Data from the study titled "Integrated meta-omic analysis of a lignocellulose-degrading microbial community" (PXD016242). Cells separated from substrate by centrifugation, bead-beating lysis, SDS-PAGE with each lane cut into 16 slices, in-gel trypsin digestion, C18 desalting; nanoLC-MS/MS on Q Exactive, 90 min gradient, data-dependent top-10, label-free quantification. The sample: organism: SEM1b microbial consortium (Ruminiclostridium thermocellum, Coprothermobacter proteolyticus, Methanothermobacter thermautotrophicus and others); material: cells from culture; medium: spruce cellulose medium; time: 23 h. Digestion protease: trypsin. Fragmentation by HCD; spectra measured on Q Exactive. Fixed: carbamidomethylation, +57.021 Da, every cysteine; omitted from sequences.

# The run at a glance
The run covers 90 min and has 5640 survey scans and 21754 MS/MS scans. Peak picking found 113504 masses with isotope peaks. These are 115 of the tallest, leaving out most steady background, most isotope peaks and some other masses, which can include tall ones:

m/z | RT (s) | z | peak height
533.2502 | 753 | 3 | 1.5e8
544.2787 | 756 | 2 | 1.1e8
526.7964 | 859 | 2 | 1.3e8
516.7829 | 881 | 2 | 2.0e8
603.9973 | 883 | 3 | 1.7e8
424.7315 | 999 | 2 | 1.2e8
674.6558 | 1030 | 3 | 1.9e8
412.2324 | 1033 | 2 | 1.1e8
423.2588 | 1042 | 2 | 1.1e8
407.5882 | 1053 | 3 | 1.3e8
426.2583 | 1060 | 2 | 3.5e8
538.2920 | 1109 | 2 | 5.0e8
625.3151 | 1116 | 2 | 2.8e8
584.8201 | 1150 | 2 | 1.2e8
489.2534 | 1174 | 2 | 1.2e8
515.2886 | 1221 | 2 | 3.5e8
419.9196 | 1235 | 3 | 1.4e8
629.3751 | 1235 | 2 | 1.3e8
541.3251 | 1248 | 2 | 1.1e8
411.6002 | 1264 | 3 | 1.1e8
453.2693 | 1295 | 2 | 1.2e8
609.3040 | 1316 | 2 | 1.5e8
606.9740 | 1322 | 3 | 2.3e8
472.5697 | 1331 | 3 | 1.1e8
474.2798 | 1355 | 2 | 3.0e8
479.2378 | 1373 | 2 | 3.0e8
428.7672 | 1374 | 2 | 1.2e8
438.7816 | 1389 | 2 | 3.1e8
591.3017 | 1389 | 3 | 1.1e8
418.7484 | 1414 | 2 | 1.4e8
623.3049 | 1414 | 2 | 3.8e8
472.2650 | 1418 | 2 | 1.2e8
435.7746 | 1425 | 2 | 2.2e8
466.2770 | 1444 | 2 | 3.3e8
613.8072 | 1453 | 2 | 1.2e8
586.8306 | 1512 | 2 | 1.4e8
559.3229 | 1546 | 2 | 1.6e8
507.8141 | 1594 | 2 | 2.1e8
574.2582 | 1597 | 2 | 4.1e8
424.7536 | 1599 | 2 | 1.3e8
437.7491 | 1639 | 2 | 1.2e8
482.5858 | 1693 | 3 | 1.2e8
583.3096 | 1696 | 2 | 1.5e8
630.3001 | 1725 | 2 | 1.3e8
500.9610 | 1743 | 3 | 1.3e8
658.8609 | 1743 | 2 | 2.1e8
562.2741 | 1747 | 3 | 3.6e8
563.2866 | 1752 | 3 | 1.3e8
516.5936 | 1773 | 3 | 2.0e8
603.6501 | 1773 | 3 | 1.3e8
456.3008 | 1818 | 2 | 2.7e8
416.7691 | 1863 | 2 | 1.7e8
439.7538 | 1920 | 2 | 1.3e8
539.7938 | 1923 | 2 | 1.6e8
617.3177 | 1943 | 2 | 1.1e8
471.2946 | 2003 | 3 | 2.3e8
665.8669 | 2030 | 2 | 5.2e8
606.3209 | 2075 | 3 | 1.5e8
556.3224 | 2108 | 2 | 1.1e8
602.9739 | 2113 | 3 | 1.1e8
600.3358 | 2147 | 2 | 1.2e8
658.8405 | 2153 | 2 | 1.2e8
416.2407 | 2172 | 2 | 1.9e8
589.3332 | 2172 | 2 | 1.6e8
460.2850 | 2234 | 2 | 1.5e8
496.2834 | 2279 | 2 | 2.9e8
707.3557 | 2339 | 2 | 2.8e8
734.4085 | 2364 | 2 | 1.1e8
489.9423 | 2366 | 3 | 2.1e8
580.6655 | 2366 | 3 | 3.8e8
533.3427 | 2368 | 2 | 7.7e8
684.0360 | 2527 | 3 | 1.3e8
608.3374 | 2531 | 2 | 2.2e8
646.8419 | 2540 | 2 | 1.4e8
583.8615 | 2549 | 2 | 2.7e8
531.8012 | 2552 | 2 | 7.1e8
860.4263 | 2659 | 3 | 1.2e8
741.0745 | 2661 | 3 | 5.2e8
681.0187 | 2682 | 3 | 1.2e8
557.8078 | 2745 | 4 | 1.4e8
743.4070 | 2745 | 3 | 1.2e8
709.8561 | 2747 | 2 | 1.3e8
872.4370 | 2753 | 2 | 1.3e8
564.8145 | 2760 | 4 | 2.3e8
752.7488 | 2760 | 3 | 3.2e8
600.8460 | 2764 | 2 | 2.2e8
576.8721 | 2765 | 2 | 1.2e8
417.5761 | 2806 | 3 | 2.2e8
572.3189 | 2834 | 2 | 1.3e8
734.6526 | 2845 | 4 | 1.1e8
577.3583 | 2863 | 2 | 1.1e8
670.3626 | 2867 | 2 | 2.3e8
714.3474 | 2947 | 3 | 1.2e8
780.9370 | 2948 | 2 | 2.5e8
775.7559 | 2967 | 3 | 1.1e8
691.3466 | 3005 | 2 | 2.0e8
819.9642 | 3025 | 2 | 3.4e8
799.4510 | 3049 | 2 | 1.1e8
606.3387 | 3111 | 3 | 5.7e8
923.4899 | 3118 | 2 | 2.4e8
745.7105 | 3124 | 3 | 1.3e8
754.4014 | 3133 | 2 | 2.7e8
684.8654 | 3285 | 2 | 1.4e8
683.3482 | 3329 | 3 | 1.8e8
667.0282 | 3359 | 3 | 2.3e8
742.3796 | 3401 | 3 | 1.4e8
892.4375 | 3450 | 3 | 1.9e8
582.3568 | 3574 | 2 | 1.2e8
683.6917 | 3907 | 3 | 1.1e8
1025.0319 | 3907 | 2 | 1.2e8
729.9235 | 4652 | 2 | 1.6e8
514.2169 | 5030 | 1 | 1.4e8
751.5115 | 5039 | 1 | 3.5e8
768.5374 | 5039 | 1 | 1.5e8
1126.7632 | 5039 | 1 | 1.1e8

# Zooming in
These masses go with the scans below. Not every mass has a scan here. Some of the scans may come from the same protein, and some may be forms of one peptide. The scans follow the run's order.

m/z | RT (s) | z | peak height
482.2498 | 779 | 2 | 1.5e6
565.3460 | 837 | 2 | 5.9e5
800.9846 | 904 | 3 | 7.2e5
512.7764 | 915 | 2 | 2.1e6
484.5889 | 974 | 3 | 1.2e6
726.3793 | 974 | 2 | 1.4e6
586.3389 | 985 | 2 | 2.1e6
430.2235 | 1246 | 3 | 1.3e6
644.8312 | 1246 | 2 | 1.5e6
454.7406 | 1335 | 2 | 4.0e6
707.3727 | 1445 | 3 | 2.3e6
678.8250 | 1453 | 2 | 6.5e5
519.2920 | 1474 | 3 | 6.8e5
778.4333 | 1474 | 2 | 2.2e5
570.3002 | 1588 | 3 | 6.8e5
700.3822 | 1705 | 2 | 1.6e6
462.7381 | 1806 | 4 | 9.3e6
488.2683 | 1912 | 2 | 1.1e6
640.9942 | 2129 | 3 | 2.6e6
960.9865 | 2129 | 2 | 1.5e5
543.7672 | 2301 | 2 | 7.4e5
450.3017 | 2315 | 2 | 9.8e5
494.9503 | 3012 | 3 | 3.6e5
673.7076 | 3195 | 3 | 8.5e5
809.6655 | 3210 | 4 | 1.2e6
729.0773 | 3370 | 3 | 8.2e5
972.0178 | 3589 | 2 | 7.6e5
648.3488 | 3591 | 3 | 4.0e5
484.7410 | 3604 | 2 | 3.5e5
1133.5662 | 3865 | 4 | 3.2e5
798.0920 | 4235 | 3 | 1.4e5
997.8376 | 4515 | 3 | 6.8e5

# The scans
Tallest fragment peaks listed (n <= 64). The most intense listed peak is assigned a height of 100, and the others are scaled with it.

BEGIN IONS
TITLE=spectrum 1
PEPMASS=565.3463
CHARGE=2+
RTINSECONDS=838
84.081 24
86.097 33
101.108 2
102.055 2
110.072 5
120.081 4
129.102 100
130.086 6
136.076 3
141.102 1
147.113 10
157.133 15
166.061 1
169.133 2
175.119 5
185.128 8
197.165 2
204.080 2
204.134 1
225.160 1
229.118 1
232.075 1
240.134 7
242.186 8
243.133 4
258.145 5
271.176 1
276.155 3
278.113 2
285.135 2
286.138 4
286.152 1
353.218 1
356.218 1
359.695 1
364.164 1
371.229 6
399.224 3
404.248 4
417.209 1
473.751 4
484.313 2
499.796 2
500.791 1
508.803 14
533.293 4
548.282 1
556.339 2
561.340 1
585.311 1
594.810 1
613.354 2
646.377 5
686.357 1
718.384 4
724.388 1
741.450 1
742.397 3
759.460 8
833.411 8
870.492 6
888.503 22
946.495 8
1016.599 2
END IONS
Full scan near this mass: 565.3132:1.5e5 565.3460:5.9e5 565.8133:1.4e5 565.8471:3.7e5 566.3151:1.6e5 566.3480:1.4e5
Peptide: IKELLEKEK [confident, 99%]
Protein: Tyrosine--tRNA ligase (tyrS, A3DDC9, Acetivibrio thermocellus)
Peak annotations:
84.081  K-NH3 immonium
86.097  L/I immonium
101.108  K immonium
102.055  E immonium
129.102  y1-H2O
130.086  y1-NH3
147.113  y1
225.160  b2-NH3
242.186  b2
258.145  y2-H2O
276.155  y2
353.218  b3-H2O
356.218  ELL internal
371.229  b3
404.248  y3
484.313  b4
499.796  y8-H2O^2+
508.803  y8^2+
533.293  y4
556.339  precursor-H2O^2+
646.377  y5
741.450  y6-H2O
759.460  y6
870.492  y7-H2O
888.503  y7
1016.599  y8

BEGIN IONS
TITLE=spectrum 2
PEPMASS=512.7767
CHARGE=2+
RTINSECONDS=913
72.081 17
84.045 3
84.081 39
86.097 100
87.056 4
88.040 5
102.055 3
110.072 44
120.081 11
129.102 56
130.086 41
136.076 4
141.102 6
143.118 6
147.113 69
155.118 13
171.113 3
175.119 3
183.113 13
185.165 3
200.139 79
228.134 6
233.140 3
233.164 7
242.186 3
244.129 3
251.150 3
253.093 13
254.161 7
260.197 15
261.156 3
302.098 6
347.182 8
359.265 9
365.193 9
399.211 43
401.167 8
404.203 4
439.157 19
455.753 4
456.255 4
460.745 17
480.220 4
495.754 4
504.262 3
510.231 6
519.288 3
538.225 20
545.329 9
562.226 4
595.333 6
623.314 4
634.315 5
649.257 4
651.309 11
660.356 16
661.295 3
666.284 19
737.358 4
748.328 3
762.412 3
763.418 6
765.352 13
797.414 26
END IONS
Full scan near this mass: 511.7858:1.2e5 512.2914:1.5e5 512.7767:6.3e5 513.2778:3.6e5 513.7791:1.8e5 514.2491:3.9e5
Peptide: NIHDADVIK [confident, 99%]
Protein: Tyrosine--tRNA ligase (tyrS, A3DDC9, Acetivibrio thermocellus)
Peak annotations:
72.081  V immonium
84.081  K-NH3 immonium
86.097  L/I immonium
87.056  a1
88.040  D immonium
110.072  H immonium
129.102  y1-H2O
130.086  y1-NH3
147.113  y1
200.139  a2
228.134  b2
242.186  y2-H2O
251.150  IH internal
253.093  HD internal
260.197  y2
302.098  DAD internal
347.182  b3-H2O
359.265  y3
365.193  b3
399.211  y7^2+
401.167  DADV internal
439.157  HDAD internal
455.753  y8^2+
456.255  y8^2+ 13C
480.220  b4
504.262  precursor-NH3^2+
545.329  y5
649.257  b6-NH3
660.356  y6
666.284  b6
737.358  a7
748.328  b7-NH3
765.352  b7
797.414  y7

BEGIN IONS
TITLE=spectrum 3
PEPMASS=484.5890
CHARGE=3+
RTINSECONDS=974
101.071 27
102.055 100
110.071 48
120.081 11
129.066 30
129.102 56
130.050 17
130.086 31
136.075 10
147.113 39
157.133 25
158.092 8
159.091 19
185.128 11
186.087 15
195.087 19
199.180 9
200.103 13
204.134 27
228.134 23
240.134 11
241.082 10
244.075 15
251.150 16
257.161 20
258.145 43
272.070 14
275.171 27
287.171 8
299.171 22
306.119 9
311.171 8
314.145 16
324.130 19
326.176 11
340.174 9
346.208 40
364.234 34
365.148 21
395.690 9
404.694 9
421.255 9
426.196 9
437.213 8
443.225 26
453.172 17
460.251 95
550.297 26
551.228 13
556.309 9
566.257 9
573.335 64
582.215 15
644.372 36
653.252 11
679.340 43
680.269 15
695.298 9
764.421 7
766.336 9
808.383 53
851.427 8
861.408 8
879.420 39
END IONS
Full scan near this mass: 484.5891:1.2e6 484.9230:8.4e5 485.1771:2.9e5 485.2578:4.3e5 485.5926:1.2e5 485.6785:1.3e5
Peptide: LIHGEEEALNAQK [confident, 99%]
Protein: Tyrosine--tRNA ligase (tyrS, A3DDC9, Acetivibrio thermocellus)
Peak annotations:
101.071  Q immonium
102.055  E immonium
110.071  H immonium
129.102  y1-H2O
130.086  y1-NH3
147.113  y1
157.133  AL-CO internal
158.092  NA-CO internal
185.128  AL internal
186.087  NA internal
195.087  HG internal
199.180  a2
200.103  AQ internal
228.134  LN internal
251.150  IH internal
257.161  y2-H2O
258.145  y2-NH3
275.171  y2
287.171  y5^2+
299.171  ALN internal
306.119  HGE-H2O internal
314.145  NAQ internal
324.130  HGE internal
340.174  b6^2+
346.208  y3
364.234  b3
395.690  b7-H2O^2+
404.694  b7^2+
421.255  b4
437.213  IHGE internal
443.225  y4-NH3
453.172  HGEE internal
460.251  y4
550.297  b5
556.309  y5-NH3
573.335  y5
644.372  y6
679.340  b6
808.383  b7
851.427  a8
861.408  b8-H2O
879.420  b8

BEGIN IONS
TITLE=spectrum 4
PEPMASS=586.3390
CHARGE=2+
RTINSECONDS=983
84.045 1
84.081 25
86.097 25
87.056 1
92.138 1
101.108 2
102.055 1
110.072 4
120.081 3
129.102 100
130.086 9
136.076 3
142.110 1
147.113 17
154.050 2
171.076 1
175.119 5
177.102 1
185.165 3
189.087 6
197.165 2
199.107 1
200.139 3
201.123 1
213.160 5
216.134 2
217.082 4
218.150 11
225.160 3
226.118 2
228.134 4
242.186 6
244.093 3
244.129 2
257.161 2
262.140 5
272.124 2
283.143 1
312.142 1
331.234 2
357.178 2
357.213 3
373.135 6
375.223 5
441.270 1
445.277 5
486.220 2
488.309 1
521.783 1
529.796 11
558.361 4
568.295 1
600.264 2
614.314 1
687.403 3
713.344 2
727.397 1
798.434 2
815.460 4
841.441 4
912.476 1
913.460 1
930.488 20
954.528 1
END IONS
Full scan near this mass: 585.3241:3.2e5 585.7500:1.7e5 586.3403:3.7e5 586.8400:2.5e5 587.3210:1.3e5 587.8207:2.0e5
Peptide: LKDQEINIAK [confident, 99%]
Protein: Tyrosine--tRNA ligase (tyrS, A3DDC9, Acetivibrio thermocellus)
Peak annotations:
84.045  E-H2O immonium
84.081  K-NH3 immonium
86.097  L/I immonium
87.056  N immonium
101.108  K immonium
102.055  E immonium
129.102  y1-H2O
130.086  y1-NH3
147.113  y1
200.139  y2-H2O
201.123  y2-NH3
218.150  y2
225.160  b2-NH3
242.186  b2
331.234  y3
357.178  EIN internal
357.213  b3
373.135  DQE internal
445.277  y4
486.220  DQEI internal
529.796  y9^2+
558.361  y5
614.314  b5
687.403  y6
727.397  b6
798.434  y7-NH3
815.460  y7
841.441  b7
912.476  y8-H2O
913.460  y8-NH3
930.488  y8
954.528  b8

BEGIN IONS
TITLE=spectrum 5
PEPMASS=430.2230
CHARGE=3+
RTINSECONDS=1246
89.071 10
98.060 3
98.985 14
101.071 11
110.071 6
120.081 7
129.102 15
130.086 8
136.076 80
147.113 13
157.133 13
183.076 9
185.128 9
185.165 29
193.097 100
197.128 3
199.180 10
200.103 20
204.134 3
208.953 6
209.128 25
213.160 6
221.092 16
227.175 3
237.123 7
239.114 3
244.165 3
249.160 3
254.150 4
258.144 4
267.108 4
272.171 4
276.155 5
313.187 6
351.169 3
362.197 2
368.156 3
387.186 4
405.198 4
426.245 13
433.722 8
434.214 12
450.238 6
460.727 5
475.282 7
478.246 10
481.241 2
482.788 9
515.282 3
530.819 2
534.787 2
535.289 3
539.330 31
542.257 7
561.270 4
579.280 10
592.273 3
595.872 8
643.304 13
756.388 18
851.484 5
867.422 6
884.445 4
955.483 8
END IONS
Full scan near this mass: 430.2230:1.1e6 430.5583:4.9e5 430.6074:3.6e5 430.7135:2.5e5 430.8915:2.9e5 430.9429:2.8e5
Peptide: GYIAQLTHEEK [confident, 99%]
Protein: Tyrosine--tRNA ligase (tyrS, A3DDC9, Acetivibrio thermocellus)
Peak annotations:
101.071  Q immonium
110.071  H immonium
129.102  y1-H2O
130.086  y1-NH3
136.076  Y immonium
147.113  y1
157.133  IA-CO internal
185.128  IA internal
193.097  a2
200.103  AQ internal
221.092  b2
239.114  TH internal
258.144  y2-H2O
267.108  HE internal
276.155  y2
313.187  IAQ internal
368.156  THE internal
387.186  y3-H2O
405.198  y3
478.246  y8^2+
481.241  LTHE internal
534.787  y9^2+
535.289  y9^2+ 13C
542.257  y4
643.304  y5
756.388  y6
884.445  y7
955.483  y8

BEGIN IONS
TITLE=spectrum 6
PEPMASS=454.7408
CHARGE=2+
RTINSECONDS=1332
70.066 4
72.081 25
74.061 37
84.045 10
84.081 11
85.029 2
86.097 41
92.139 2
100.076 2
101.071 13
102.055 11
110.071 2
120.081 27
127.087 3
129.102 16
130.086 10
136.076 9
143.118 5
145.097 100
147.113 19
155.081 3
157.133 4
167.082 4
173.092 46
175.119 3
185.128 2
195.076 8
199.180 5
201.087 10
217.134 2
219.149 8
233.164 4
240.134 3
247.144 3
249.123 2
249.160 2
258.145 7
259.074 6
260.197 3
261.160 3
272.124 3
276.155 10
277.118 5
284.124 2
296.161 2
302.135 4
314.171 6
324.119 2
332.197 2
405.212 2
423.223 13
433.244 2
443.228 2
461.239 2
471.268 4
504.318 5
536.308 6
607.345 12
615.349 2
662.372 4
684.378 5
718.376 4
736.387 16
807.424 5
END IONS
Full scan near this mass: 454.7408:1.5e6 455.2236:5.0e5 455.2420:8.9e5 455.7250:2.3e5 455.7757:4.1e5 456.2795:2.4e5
Peptide: TAEALFEK [confident, 99%]
Protein: Tyrosine--tRNA ligase (tyrS, A3DDC9, Acetivibrio thermocellus)
Peak annotations:
74.061  a1
84.045  E-H2O immonium
84.081  K-NH3 immonium
86.097  L/I immonium
102.055  E immonium
120.081  F immonium
129.102  y1-H2O
130.086  y1-NH3
145.097  a2
147.113  y1
155.081  b2-H2O
157.133  AL-CO internal
173.092  b2
185.128  AL internal
201.087  AE internal
233.164  LF-CO internal
249.123  FE-CO internal
258.145  y2-H2O
261.160  LF internal
272.124  AEA internal
276.155  y2
277.118  FE internal
284.124  b3-H2O
296.161  EAL-H2O internal
302.135  b3
314.171  EAL internal
332.197  ALF internal
405.212  y3-H2O
423.223  y3
461.239  EALF internal
536.308  y4
607.345  y5
718.376  y6-H2O
736.387  y6
807.424  y7

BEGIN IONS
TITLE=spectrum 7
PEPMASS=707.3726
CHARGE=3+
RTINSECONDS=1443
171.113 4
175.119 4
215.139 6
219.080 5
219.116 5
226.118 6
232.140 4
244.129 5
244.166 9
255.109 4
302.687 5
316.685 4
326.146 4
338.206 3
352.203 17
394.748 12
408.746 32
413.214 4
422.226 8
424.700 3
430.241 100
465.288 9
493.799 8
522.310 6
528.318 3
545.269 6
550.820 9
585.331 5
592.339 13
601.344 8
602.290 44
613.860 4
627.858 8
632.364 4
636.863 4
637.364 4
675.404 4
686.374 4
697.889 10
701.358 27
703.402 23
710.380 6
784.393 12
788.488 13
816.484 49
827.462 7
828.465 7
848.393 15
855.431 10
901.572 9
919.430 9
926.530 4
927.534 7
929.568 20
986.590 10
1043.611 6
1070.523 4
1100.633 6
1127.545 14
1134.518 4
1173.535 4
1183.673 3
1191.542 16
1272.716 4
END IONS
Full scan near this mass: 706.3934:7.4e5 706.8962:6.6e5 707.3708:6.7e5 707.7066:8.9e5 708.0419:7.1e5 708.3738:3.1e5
Peptide: AGHRPIALIGGGTAM[Oxidation]VGDPTGR [confident, 99%]
Protein: Tyrosine--tRNA ligase (tyrS, A3DDC9, Acetivibrio thermocellus)
Peak annotations:
171.113  IG internal
175.119  y1
219.080  AM[Oxidation] internal
232.140  y2
316.685  b6^2+
352.203  b7^2+
408.746  b8^2+
413.214  y4-NH3
422.226  b4
424.700  y8^2+
430.241  y4
465.288  b9^2+
493.799  b10^2+
522.310  b11^2+
545.269  y5
550.820  b12^2+
592.339  b13-H2O^2+
601.344  b13^2+
602.290  y6
627.858  b14-H2O^2+
632.364  b6
636.863  b14^2+
637.364  b14^2+ 13C
675.404  a7
686.374  b7-NH3
701.358  y7
703.402  b7
710.380  b15^2+
784.393  y8-CH4SO
788.488  a8
816.484  b8
848.393  y8
855.431  y9-CH4SO
901.572  a9
919.430  y9
929.568  b9
986.590  b10
1043.611  b11
1070.523  y12-CH4SO
1100.633  b12
1127.545  y13-CH4SO
1134.518  y12
1173.535  y13-H2O
1183.673  b13-H2O
1191.542  y13
1272.716  b14

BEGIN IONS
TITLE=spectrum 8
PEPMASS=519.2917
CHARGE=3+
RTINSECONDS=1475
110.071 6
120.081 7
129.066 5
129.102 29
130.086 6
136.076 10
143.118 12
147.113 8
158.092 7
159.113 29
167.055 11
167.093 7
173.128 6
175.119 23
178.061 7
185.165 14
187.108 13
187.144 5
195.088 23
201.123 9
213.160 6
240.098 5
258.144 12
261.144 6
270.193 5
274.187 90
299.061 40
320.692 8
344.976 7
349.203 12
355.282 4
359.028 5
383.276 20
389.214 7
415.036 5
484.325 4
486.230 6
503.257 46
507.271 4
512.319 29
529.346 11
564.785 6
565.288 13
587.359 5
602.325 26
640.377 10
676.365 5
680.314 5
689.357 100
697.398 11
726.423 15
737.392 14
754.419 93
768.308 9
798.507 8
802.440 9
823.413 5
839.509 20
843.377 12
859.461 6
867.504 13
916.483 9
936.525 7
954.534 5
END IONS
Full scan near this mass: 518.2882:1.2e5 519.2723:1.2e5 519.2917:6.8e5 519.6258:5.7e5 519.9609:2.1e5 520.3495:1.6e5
Peptide: RLIEQGGISVNDVR [confident, 99%]
Protein: Tyrosine--tRNA ligase (tyrS, A3DDC9, Acetivibrio thermocellus)
Peak annotations:
158.092  y1-NH3
159.113  SV-CO internal
173.128  IS-CO internal
175.119  y1
187.108  SV internal
201.123  IS internal
258.144  GIS internal
270.193  b2
274.187  y2
320.692  b5^2+
349.203  b6^2+
355.282  a3
383.276  b3
389.214  y3
484.325  a4
486.230  y4-NH3
503.257  y4
512.319  b4
602.325  y5
640.377  b5
689.357  y6
697.398  b6
726.423  a7
737.392  b7-NH3
754.419  b7
802.440  y7
839.509  a8
859.461  y8
867.504  b8
916.483  y9
936.525  b9-H2O
954.534  b9

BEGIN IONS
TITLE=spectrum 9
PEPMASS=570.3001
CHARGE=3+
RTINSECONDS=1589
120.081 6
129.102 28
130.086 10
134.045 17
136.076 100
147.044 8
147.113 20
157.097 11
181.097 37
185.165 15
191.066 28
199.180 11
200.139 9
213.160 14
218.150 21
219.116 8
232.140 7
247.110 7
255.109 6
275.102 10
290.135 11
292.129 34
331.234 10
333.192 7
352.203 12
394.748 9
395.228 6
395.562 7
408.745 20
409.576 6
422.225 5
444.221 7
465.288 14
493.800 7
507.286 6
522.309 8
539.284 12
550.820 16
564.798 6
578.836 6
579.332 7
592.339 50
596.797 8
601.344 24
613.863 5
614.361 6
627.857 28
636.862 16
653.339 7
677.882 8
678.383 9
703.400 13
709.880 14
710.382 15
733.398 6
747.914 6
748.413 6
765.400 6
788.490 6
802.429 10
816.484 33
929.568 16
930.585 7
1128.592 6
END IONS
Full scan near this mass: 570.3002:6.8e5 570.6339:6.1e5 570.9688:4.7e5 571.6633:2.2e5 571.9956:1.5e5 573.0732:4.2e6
Against scan 7, the neutral mass is about 411.22 Da lighter. Recurring here: that scan's b9, b9^2+, b10^2+, b11^2+, b12^2+, b13^2+, b14^2+ and b15^2+. Shifted by that mass: that scan's y6 to 191.066 (y2 here), y7 to 290.135 (y3 here).
Peptide: AGHRPIALIGGGTAM[Oxidation]VGD [confident, 99%]
Protein: Tyrosine--tRNA ligase (tyrS, A3DDC9, Acetivibrio thermocellus)
Peak annotations:
134.045  y1
191.066  y2
290.135  y3
352.203  b7^2+
408.745  b8^2+
422.225  b4
465.288  b9^2+
493.800  b10^2+
522.309  b11^2+
550.820  b12^2+
592.339  b13-H2O^2+
601.344  b13^2+
627.857  b14-H2O^2+
636.862  b14^2+
703.400  b7
710.382  b15^2+
788.490  a8
816.484  b8
929.568  b9

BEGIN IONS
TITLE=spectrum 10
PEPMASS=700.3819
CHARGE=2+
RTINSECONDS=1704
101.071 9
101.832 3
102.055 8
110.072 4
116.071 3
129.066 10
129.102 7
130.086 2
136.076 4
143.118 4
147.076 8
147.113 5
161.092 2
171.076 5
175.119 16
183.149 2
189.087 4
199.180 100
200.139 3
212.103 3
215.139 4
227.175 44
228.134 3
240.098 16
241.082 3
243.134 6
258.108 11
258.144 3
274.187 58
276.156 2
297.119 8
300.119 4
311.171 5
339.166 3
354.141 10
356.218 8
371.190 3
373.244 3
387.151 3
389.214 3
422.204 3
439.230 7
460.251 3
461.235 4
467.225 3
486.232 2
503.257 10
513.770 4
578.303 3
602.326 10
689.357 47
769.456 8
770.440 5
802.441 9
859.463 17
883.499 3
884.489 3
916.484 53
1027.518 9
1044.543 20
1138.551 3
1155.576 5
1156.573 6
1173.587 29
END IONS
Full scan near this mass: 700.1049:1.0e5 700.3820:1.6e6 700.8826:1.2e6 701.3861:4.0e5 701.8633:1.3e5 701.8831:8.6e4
Relative to scan 8, this peptide measures about 156.10 Da lighter. Recurring here: that scan's y2, y3, y4, y5, y6, y7, y8 and y9. Moved by the same mass: that scan's b3 to 227.175 (b2 here), b4 to 356.218 (b3 here).
Peptide: LIEQGGISVNDVR [confident, 99%]
Protein: Tyrosine--tRNA ligase (tyrS, A3DDC9, Acetivibrio thermocellus)
Peak annotations:
101.071  Q immonium
102.055  E immonium
175.119  y1
199.180  a2
215.139  IE-CO internal
227.175  b2
228.134  GGI internal
240.098  EQ-H2O internal
243.134  IE internal
258.108  EQ internal
258.144  GIS internal
274.187  y2
356.218  b3
371.190  IEQ internal
389.214  y3
486.232  y4-NH3
503.257  y4
513.770  y10-H2O^2+
602.326  y5
689.357  y6
802.441  y7
859.463  y8
916.484  y9
1027.518  y10-NH3
1044.543  y10
1155.576  y11-H2O
1156.573  y11-H2O 13C
1173.587  y11

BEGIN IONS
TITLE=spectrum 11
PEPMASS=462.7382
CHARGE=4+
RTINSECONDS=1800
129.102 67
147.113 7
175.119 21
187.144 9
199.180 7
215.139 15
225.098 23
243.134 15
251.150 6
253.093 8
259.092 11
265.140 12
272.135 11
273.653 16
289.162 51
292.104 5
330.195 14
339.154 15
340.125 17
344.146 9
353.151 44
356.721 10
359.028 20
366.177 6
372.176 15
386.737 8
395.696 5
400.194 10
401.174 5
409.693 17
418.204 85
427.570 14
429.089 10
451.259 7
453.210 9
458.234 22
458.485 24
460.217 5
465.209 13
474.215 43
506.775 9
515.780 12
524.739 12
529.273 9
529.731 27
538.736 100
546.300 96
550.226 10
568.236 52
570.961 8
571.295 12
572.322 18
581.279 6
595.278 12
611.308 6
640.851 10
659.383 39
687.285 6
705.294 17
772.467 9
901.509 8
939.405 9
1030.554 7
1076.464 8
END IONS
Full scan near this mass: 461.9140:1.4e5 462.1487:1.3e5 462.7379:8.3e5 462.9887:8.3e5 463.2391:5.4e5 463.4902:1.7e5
Peptide: [Acetyl]-MNWGKRM[Oxidation]NIEEIIR [unlikely, 35%] or [Acetyl]-M[Oxidation]NWGKRMNIEEIIR [unlikely, 25%]
Protein: Uncharacterized protein (SAMN05660923_03046, A0A1H3F2I3, Tepidimicrobium xylanilyticum), if the peptide is right
Peak annotations (first sequence):
175.119  y1
330.195  y5^2+
372.176  IEE internal
386.737  y6^2+
458.234  precursor-H2O^4+
458.485  precursor-NH3^4+
529.731  b8-H2O^2+
538.736  b8^2+
595.278  b9^2+
659.383  y5
772.467  y6
1076.464  b8

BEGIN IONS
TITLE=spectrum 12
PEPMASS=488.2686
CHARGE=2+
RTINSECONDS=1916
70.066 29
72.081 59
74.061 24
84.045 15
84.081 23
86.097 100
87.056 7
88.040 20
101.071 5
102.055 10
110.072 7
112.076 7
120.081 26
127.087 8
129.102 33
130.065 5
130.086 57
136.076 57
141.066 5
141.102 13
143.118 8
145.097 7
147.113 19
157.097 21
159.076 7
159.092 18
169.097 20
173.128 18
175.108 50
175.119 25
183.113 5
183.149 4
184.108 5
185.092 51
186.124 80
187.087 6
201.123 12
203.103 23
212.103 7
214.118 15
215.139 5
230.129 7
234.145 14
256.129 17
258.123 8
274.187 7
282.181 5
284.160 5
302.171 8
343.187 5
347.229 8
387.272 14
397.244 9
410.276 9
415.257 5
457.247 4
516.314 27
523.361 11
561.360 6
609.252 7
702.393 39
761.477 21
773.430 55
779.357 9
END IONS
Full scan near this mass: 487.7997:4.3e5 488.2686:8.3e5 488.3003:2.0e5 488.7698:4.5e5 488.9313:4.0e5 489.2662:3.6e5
Peptide: TTAWELVR [confident, 99%]
Protein: CO-methylating acetyl-CoA synthase (TEPIRE1_0613, F4LVQ2, Tepidanaerobacter acetatoxydans)
Peak annotations:
72.081  V immonium
74.061  a1
84.045  E-H2O immonium
86.097  L/I immonium
102.055  E immonium
159.092  W immonium
175.108  a2
175.119  y1
185.092  b2-H2O
203.103  b2
230.129  AW-CO internal
256.129  b3-H2O
258.123  AW internal
274.187  y2
343.187  y5-NH3^2+
387.272  y3
516.314  y4
702.393  y5
773.430  y6

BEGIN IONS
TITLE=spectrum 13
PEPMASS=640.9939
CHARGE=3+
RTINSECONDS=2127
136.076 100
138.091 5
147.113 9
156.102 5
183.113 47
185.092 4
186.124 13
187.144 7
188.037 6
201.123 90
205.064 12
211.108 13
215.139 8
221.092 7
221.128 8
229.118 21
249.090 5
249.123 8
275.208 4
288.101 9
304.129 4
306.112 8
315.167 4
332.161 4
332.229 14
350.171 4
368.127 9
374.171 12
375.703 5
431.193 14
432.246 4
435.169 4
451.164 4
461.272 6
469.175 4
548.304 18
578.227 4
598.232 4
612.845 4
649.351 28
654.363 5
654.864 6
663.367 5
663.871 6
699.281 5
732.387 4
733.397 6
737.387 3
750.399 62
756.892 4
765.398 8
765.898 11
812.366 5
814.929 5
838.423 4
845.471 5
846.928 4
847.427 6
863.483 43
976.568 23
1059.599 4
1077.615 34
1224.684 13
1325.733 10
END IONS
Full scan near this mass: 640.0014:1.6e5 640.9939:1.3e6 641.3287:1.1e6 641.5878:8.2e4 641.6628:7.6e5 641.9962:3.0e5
Peptide: EVYGM[Oxidation]TFTLLTTSEGKK [confident, 99%]
Protein: Tyrosine--tRNA ligase (tyrS, A3DDC9, Acetivibrio thermocellus)
Peak annotations:
136.076  Y immonium
147.113  y1
186.124  GK internal
187.144  TL-CO internal
201.123  a2
205.064  GM[Oxidation] internal
211.108  b2-H2O
215.139  TL internal
221.092  YG internal
221.128  TF-CO internal
229.118  b2
249.090  M[Oxidation]T internal
249.123  TF internal
275.208  y2
288.101  GM[Oxidation]T-H2O internal
306.112  GM[Oxidation]T internal
315.167  EGK internal
332.161  TFT-H2O internal
332.229  y3
350.171  TFT internal
368.127  YGM[Oxidation] internal
374.171  b3-H2O
375.703  y7^2+
431.193  b4-H2O
432.246  y8^2+
461.272  y4
469.175  YGM[Oxidation]T internal
548.304  y5
578.227  b5-H2O
612.845  y11^2+
649.351  y6
654.363  y12-H2O^2+
654.864  y12-H2O^2+ 13C
663.367  y12^2+
663.871  y12^2+ 13C
732.387  y7-H2O
733.397  y14-CH4SO^2+
750.399  y7
765.398  y14^2+
765.898  y14^2+ 13C
814.929  y15-CH4SO^2+
838.423  y15-NH3^2+
845.471  y8-H2O
846.928  y15^2+
847.427  y15^2+ 13C
863.483  y8
976.568  y9
1059.599  y10-H2O
1077.615  y10
1224.684  y11
1325.733  y12

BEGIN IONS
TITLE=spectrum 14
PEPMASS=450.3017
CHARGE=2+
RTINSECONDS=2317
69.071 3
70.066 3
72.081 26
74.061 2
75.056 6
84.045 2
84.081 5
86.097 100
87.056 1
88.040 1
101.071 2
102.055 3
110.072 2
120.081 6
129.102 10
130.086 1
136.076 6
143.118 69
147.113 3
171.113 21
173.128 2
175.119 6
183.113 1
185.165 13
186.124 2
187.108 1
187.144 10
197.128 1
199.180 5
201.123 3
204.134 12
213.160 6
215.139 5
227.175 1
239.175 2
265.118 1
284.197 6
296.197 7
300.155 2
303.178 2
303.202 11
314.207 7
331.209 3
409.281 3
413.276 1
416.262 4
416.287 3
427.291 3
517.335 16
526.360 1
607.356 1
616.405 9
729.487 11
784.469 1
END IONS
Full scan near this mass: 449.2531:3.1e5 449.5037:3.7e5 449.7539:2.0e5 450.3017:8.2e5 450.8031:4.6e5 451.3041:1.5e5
Peptide: GILVTLVGK [confident, 99%]
Protein: CO-methylating acetyl-CoA synthase (TEPIRE1_0613, F4LVQ2, Tepidanaerobacter acetatoxydans)
Peak annotations:
72.081  V immonium
74.061  T immonium
84.081  K-NH3 immonium
86.097  L/I immonium
129.102  y1-H2O
130.086  y1-NH3
143.118  a2
147.113  y1
171.113  b2
173.128  VT-CO internal
183.113  VT-H2O internal
185.165  LV-CO internal
186.124  y2-H2O
187.108  y2-NH3
187.144  TL-CO internal
197.128  TL-H2O internal
199.180  IL-CO internal
201.123  VT internal
204.134  y2
213.160  LV internal
215.139  TL internal
227.175  IL internal
284.197  b3
296.197  LVT-H2O internal
303.202  y3
314.207  LVT internal
413.276  y8-NH3^2+
416.287  y4
427.291  ILVT internal
517.335  y5
616.405  y6
729.487  y7

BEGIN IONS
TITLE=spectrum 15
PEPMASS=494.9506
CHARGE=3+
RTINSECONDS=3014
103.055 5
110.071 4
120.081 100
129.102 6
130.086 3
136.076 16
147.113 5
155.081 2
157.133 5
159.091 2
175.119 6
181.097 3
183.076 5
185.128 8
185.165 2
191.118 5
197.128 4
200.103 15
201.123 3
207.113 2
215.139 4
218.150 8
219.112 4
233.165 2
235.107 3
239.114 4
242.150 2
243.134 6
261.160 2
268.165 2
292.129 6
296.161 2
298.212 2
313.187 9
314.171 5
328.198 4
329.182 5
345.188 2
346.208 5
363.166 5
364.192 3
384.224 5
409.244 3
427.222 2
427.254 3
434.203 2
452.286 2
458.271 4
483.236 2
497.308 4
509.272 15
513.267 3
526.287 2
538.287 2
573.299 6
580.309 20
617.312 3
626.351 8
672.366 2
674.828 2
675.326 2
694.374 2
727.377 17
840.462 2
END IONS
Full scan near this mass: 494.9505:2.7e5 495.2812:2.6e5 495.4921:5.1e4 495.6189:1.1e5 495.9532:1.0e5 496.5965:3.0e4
Peptide: no reliable match

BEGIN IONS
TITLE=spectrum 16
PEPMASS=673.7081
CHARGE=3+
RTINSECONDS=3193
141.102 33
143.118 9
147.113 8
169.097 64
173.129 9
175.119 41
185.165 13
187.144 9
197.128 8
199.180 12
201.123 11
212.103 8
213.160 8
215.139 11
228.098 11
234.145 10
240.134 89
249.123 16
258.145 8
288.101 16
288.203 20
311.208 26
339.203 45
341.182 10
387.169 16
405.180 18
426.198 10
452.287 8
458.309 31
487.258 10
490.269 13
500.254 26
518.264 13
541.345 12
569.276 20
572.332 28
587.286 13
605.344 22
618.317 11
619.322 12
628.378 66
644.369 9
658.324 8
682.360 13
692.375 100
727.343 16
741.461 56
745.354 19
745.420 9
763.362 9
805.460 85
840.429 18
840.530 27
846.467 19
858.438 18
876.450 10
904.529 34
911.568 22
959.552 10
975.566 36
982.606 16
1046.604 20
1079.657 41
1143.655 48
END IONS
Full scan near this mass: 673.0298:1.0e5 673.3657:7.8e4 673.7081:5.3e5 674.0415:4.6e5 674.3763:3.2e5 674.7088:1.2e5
Peptide: VGM[Oxidation]TISASIPAAVISM[Oxidation]GIIR [confident, 99%]
Protein: Putative oligopeptide transporter, OPT family (SAMN05660923_01212, A0A1H2WBL2, Tepidimicrobium xylanilyticum)
Peak annotations:
141.102  PA-CO internal
169.097  PA internal
173.129  IS-CO internal
175.119  y1
185.165  VI-CO internal
187.144  TI-CO internal
197.128  TI-H2O internal
201.123  IS internal
213.160  VI internal
215.139  TI internal
240.134  b3-CH4SO
288.203  y2
339.203  PAAV internal
341.182  b4-CH4SO
387.169  b4-H2O
405.180  b4
452.287  PAAVI internal
458.309  y4
490.269  a5
500.254  b5-H2O
518.264  b5
541.345  y5-CH4SO
572.332  y11^2+
587.286  b6-H2O
605.344  y5
628.378  y6-CH4SO
658.324  b7-H2O
692.375  y6
741.461  y7-CH4SO
745.354  b8-H2O
763.362  b8
805.460  y7
840.530  y8-CH4SO
858.438  b9-H2O
876.450  b9
904.529  y8
911.568  y9-CH4SO
975.566  y9
982.606  y10-CH4SO
1046.604  y10
1079.657  y11-CH4SO
1143.655  y11

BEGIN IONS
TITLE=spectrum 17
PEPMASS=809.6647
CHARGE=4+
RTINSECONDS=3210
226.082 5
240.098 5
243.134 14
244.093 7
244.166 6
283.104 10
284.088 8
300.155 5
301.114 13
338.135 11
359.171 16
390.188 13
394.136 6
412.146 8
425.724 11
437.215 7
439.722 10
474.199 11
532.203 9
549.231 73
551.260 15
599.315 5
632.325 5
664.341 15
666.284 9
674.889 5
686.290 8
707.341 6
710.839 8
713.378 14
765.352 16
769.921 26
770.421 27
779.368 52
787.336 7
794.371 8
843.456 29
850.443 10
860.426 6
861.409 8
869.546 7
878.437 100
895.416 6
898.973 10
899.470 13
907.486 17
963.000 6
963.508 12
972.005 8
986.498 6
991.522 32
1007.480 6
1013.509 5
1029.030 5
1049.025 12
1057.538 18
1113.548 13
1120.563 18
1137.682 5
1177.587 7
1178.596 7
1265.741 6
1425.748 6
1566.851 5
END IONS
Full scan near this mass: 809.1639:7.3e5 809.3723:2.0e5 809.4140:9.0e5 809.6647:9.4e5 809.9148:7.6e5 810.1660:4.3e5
Peptide: NIHDADVIKCLKLLTFVPM[Oxidation]EEIEEYAK selected as M+1 [possible, 45%]
Protein: Tyrosine--tRNA ligase (tyrS, A3DDC9, Acetivibrio thermocellus), if the peptide is right
Peak annotations:
439.722  b8^2+
551.260  b5
666.284  b6
765.352  b7
850.443  a8
860.426  b8-H2O
861.409  b8-NH3
878.437  b8

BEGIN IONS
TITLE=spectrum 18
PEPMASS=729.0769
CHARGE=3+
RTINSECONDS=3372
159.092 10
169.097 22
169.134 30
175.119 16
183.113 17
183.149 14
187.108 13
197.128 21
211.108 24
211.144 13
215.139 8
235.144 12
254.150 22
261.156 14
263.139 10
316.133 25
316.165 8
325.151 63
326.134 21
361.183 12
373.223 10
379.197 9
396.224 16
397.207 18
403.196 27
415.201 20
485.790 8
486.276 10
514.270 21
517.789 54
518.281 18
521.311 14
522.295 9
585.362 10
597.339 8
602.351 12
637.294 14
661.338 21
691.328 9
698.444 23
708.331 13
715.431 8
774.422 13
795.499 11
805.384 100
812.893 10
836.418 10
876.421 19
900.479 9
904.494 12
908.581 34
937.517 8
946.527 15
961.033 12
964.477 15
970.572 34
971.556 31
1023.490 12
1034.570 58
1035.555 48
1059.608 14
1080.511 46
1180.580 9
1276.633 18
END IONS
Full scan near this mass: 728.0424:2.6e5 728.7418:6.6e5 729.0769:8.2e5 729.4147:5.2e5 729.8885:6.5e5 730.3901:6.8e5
Peptide: IKITEIPIPVGFAPAFEGER selected as M+1 [confident, 99%]
Protein: CO-methylating acetyl-CoA synthase (TEPIRE1_0613, F4LVQ2, Tepidanaerobacter acetatoxydans)
Peak annotations:
169.134  b3-H2O^2+
175.119  y1
254.150  PVG internal
316.165  FAP internal
361.183  y3
403.196  y7^2+
585.362  b5
637.294  y5
698.444  b6
708.331  y6
795.499  b7
805.384  y7
876.421  y8
908.581  b8
1023.490  y9
1080.511  y10
1276.633  y12

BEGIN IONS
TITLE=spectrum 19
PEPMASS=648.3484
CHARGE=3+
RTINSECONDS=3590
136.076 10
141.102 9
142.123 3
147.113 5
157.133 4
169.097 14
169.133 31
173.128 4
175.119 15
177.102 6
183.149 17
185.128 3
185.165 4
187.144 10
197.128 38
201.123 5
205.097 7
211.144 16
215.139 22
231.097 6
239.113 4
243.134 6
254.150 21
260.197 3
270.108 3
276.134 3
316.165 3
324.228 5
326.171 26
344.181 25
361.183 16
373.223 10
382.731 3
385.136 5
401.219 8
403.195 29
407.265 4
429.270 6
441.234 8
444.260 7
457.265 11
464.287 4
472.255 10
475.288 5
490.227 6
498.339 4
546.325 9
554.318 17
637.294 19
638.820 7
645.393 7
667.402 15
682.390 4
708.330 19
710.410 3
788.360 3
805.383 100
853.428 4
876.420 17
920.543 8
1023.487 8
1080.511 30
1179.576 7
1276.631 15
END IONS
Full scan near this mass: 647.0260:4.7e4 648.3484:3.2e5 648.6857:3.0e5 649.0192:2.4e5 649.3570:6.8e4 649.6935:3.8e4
Peptide: ITEIPIPVGFAPAFEGER [confident, 99%]
Protein: CO-methylating acetyl-CoA synthase (TEPIRE1_0613, F4LVQ2, Tepidanaerobacter acetatoxydans)
Peak annotations:
141.102  AP-CO internal
169.097  AP internal
175.119  y1
177.102  GF-CO internal
183.149  IP-CO internal
187.144  a2
197.128  b2-H2O
205.097  GF internal
211.144  IP internal
215.139  b2
231.097  TE internal
243.134  EI internal
254.150  PVG internal
276.134  GFA internal
316.165  FAP internal
324.228  IPI internal
326.171  b3-H2O
344.181  b3
361.183  y3
401.219  PVGF internal
403.195  y7^2+
407.265  PIPV internal
429.270  a4
441.234  TEIP internal
457.265  b4
464.287  PIPVG internal
472.255  PVGFA internal
490.227  y4
554.318  b5
637.294  y5
638.820  y12^2+
667.402  b6
708.330  y6
788.360  y7-NH3
805.383  y7
876.420  y8
920.543  b9
1023.487  y9
1080.511  y10
1179.576  y11
1276.631  y12

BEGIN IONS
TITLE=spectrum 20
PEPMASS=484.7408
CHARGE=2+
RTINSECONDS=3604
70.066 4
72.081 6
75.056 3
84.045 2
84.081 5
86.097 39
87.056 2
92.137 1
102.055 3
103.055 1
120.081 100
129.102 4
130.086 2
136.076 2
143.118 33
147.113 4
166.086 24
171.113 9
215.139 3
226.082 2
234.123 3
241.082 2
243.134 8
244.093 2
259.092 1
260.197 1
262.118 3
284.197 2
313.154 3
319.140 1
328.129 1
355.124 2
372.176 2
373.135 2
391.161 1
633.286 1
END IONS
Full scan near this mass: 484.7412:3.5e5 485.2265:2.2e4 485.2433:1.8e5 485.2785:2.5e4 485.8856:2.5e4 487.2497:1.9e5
Peptide: unidentified

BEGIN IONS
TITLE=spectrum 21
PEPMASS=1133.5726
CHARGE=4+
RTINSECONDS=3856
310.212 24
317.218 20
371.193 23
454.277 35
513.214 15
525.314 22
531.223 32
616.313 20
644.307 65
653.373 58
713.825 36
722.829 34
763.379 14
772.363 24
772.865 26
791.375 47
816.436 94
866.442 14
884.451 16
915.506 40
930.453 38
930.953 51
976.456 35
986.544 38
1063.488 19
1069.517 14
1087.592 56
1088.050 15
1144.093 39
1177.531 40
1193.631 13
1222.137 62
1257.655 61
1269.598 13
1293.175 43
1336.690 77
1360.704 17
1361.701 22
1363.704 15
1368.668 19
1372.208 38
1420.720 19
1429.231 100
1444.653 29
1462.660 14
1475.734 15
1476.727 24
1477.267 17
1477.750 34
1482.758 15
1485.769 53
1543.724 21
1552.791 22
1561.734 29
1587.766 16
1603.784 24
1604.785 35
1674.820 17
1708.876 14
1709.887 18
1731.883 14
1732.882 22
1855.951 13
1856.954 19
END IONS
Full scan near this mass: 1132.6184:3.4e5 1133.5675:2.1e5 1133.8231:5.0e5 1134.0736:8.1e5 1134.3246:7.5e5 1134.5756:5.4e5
Peptide: LEGACIFGQSGGPTSVINASAAGVIQEALKQDCITAVYGAAHGIK selected as M+1 [probable, 90%]
Peak annotations:
317.218  y3
371.193  b4
454.277  y4
513.214  b5-H2O
525.314  y5
531.223  b5
616.313  a6
644.307  b6
653.373  y7
763.379  a7
791.375  b7
816.436  y8
866.442  y16^2+
915.506  y9
976.456  b9
986.544  y10
1063.488  b10
1087.592  y11
1177.531  b12
1360.704  y13
1361.701  y13 13C
1444.653  b15-H2O
1462.660  b15
1475.734  y14
1476.727  y14 13C
1543.724  b16-H2O
1561.734  b16
1603.784  y15
1604.785  y15 13C
1674.820  b17
1731.883  y16
1732.882  y16 13C

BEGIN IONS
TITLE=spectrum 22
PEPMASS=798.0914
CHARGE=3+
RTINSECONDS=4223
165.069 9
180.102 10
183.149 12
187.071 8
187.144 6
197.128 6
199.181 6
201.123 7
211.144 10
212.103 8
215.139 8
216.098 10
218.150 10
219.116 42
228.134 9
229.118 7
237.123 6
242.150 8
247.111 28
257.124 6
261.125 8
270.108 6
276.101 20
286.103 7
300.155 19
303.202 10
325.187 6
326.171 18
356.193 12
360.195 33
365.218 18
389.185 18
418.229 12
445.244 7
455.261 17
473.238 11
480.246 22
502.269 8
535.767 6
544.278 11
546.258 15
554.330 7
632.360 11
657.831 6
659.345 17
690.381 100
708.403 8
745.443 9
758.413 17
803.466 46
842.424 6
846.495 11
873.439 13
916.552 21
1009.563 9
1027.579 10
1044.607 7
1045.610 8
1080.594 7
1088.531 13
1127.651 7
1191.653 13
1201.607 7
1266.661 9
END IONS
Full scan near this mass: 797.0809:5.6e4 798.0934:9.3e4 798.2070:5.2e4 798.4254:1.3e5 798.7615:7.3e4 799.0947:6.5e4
Peptide: M[Oxidation]VIGELIDSQ[Deamidated]IMQLLPIDFAK selected as M+1 [likely, 80%] or M[Oxidation]VIGELIDSQIMQ[Deamidated]LLPIDFAK selected as M+1 [unlikely, 5%]
Protein: CheC, inhibitor of MCP methylation / FliN fusion protein (Cthe_0478, A3DCN7, Acetivibrio thermocellus)
Peak annotations (first sequence):
183.149  LP-CO internal
187.071  GE internal
201.123  y2-NH3
211.144  LP internal
218.150  y2
219.116  a2
229.118  ID internal
242.150  QL internal
247.111  b2
300.155  IGE internal
326.171  PID internal
360.195  b3
365.218  y3
473.238  PIDF internal
480.246  y4
544.278  PIDFA internal
546.258  b5
659.345  b6
690.381  y6
803.466  y7
916.552  y8
1027.579  y9-NH3
1044.607  y9
1045.610  y9 13C

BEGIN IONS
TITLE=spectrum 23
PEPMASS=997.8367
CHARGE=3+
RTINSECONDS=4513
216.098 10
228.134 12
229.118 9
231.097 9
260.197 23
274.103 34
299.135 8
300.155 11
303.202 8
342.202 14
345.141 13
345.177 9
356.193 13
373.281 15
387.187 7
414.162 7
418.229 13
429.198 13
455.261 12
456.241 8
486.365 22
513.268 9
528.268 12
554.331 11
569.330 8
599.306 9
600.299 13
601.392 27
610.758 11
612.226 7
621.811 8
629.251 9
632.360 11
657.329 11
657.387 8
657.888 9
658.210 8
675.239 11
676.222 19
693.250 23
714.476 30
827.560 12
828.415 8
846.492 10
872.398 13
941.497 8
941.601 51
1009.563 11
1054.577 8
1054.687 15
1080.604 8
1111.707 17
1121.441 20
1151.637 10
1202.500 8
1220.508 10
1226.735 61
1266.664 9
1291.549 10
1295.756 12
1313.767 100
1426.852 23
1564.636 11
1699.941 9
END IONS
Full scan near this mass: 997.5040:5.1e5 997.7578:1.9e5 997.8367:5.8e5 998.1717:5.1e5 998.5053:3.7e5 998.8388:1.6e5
Peptide: GASTDNM[Oxidation]PTTEVASGELSN[Deamidated]GINIIDLLLK selected as M+1 [probable, 90%]
Protein: Tyrosine--tRNA ligase (tyrS, A3DDC9, Acetivibrio thermocellus)
Peak annotations:
216.098  b3
228.134  IN internal
229.118  EV internal
231.097  TE internal
260.197  y2
274.103  SGE internal
299.135  b4-H2O
300.155  PTT internal
342.202  IID internal
345.141  ASGE internal
373.281  y3
387.187  EVAS internal
414.162  b5-H2O
429.198  PTTE internal
486.365  y4
528.268  PTTEV internal
599.306  PTTEVA internal
601.392  y5
629.251  b7-CH4SO
657.387  y12^2+
657.888  y12^2+ 13C
675.239  b7-H2O
676.222  b7-NH3
693.250  b7
714.476  y6
827.560  y7
941.601  y8
1054.687  y9
1111.707  y10
1121.441  b11
1202.500  b12-H2O
1220.508  b12
1226.735  y11
1291.549  b13
1295.756  y12-H2O
1313.767  y12
1426.852  y13
1564.636  b16
1699.941  y16

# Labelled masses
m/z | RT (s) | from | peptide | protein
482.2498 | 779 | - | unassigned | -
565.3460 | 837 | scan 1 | IKELLEKEK | tyrS
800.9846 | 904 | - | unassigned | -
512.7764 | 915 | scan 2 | NIHDADVIK | tyrS
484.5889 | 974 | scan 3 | LIHGEEEALNAQK | tyrS
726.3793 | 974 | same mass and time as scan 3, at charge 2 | LIHGEEEALNAQK | tyrS
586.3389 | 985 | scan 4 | LKDQEINIAK | tyrS
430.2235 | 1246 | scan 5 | GYIAQLTHEEK | tyrS
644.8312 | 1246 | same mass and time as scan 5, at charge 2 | GYIAQLTHEEK | tyrS
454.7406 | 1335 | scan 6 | TAEALFEK | tyrS
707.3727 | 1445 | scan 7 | AGHRPIALIGGGTAM[Oxidation]VGDPTGR | tyrS
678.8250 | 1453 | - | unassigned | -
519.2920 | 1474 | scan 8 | RLIEQGGISVNDVR | tyrS
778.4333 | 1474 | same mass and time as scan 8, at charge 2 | RLIEQGGISVNDVR | tyrS
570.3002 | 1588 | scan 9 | AGHRPIALIGGGTAM[Oxidation]VGD | tyrS
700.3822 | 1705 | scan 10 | LIEQGGISVNDVR | tyrS
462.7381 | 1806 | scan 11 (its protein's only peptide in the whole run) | [Acetyl]-MNWGKRM[Oxidation]NIEEIIR (only a guess) | Uncharacterized protein (A0A1H3F2I3), if the peptide is right (rests on one peptide)
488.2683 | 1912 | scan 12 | TTAWELVR | CO-methylating acetyl-CoA synthase (F4LVQ2)
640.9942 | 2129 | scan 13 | EVYGM[Oxidation]TFTLLTTSEGKK | tyrS
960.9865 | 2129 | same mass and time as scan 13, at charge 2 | EVYGM[Oxidation]TFTLLTTSEGKK | tyrS
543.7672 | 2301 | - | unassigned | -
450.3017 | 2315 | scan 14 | GILVTLVGK | CO-methylating acetyl-CoA synthase (F4LVQ2)
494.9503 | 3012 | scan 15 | unassigned | -
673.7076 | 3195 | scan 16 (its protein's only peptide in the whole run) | VGM[Oxidation]TISASIPAAVISM[Oxidation]GIIR | Putative oligopeptide transporter, OPT family (A0A1H2WBL2) (rests on one peptide)
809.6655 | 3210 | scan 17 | NIHDADVIKCLKLLTFVPM[Oxidation]EEIEEYAK selected as M+1 (only a guess) | tyrS, if the peptide is right
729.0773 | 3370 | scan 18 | IKITEIPIPVGFAPAFEGER selected as M+1 | CO-methylating acetyl-CoA synthase (F4LVQ2)
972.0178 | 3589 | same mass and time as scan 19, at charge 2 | ITEIPIPVGFAPAFEGER | CO-methylating acetyl-CoA synthase (F4LVQ2)
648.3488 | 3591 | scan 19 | ITEIPIPVGFAPAFEGER | CO-methylating acetyl-CoA synthase (F4LVQ2)
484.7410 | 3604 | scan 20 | unassigned | -
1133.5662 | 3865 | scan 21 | LEGACIFGQSGGPTSVINASAAGVIQEALKQDCITAVYGAAHGIK selected as M+1 | -
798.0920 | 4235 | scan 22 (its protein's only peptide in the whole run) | M[Oxidation]VIGELIDSQ[Deamidated]IMQLLPIDFAK selected as M+1 (uncertain) | CheC, inhibitor of MCP methylation / FliN fusion protein (A3DCN7) (rests on one peptide)
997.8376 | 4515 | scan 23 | GASTDNM[Oxidation]PTTEVASGELSN[Deamidated]GINIIDLLLK selected as M+1 | tyrS

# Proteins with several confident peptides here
- Scans 1, 2, 3, 4, 5, 6, 7, 8, 9, 10, 13 and 23: 12 peptides of Tyrosine--tRNA ligase (tyrS, A3DDC9, Acetivibrio thermocellus). These scans cover residues 12-31, 62-83, 212-228, 255-263, 282-291, 301-350 and 362-375 of its 408 residues. Scan 17 may belong here too.
- Scans 12, 14, 18 and 19: 4 peptides of CO-methylating acetyl-CoA synthase (TEPIRE1_0613, F4LVQ2, Tepidanaerobacter acetatoxydans). These scans cover residues 159-167, 290-309 and 324-331 of its 707 residues.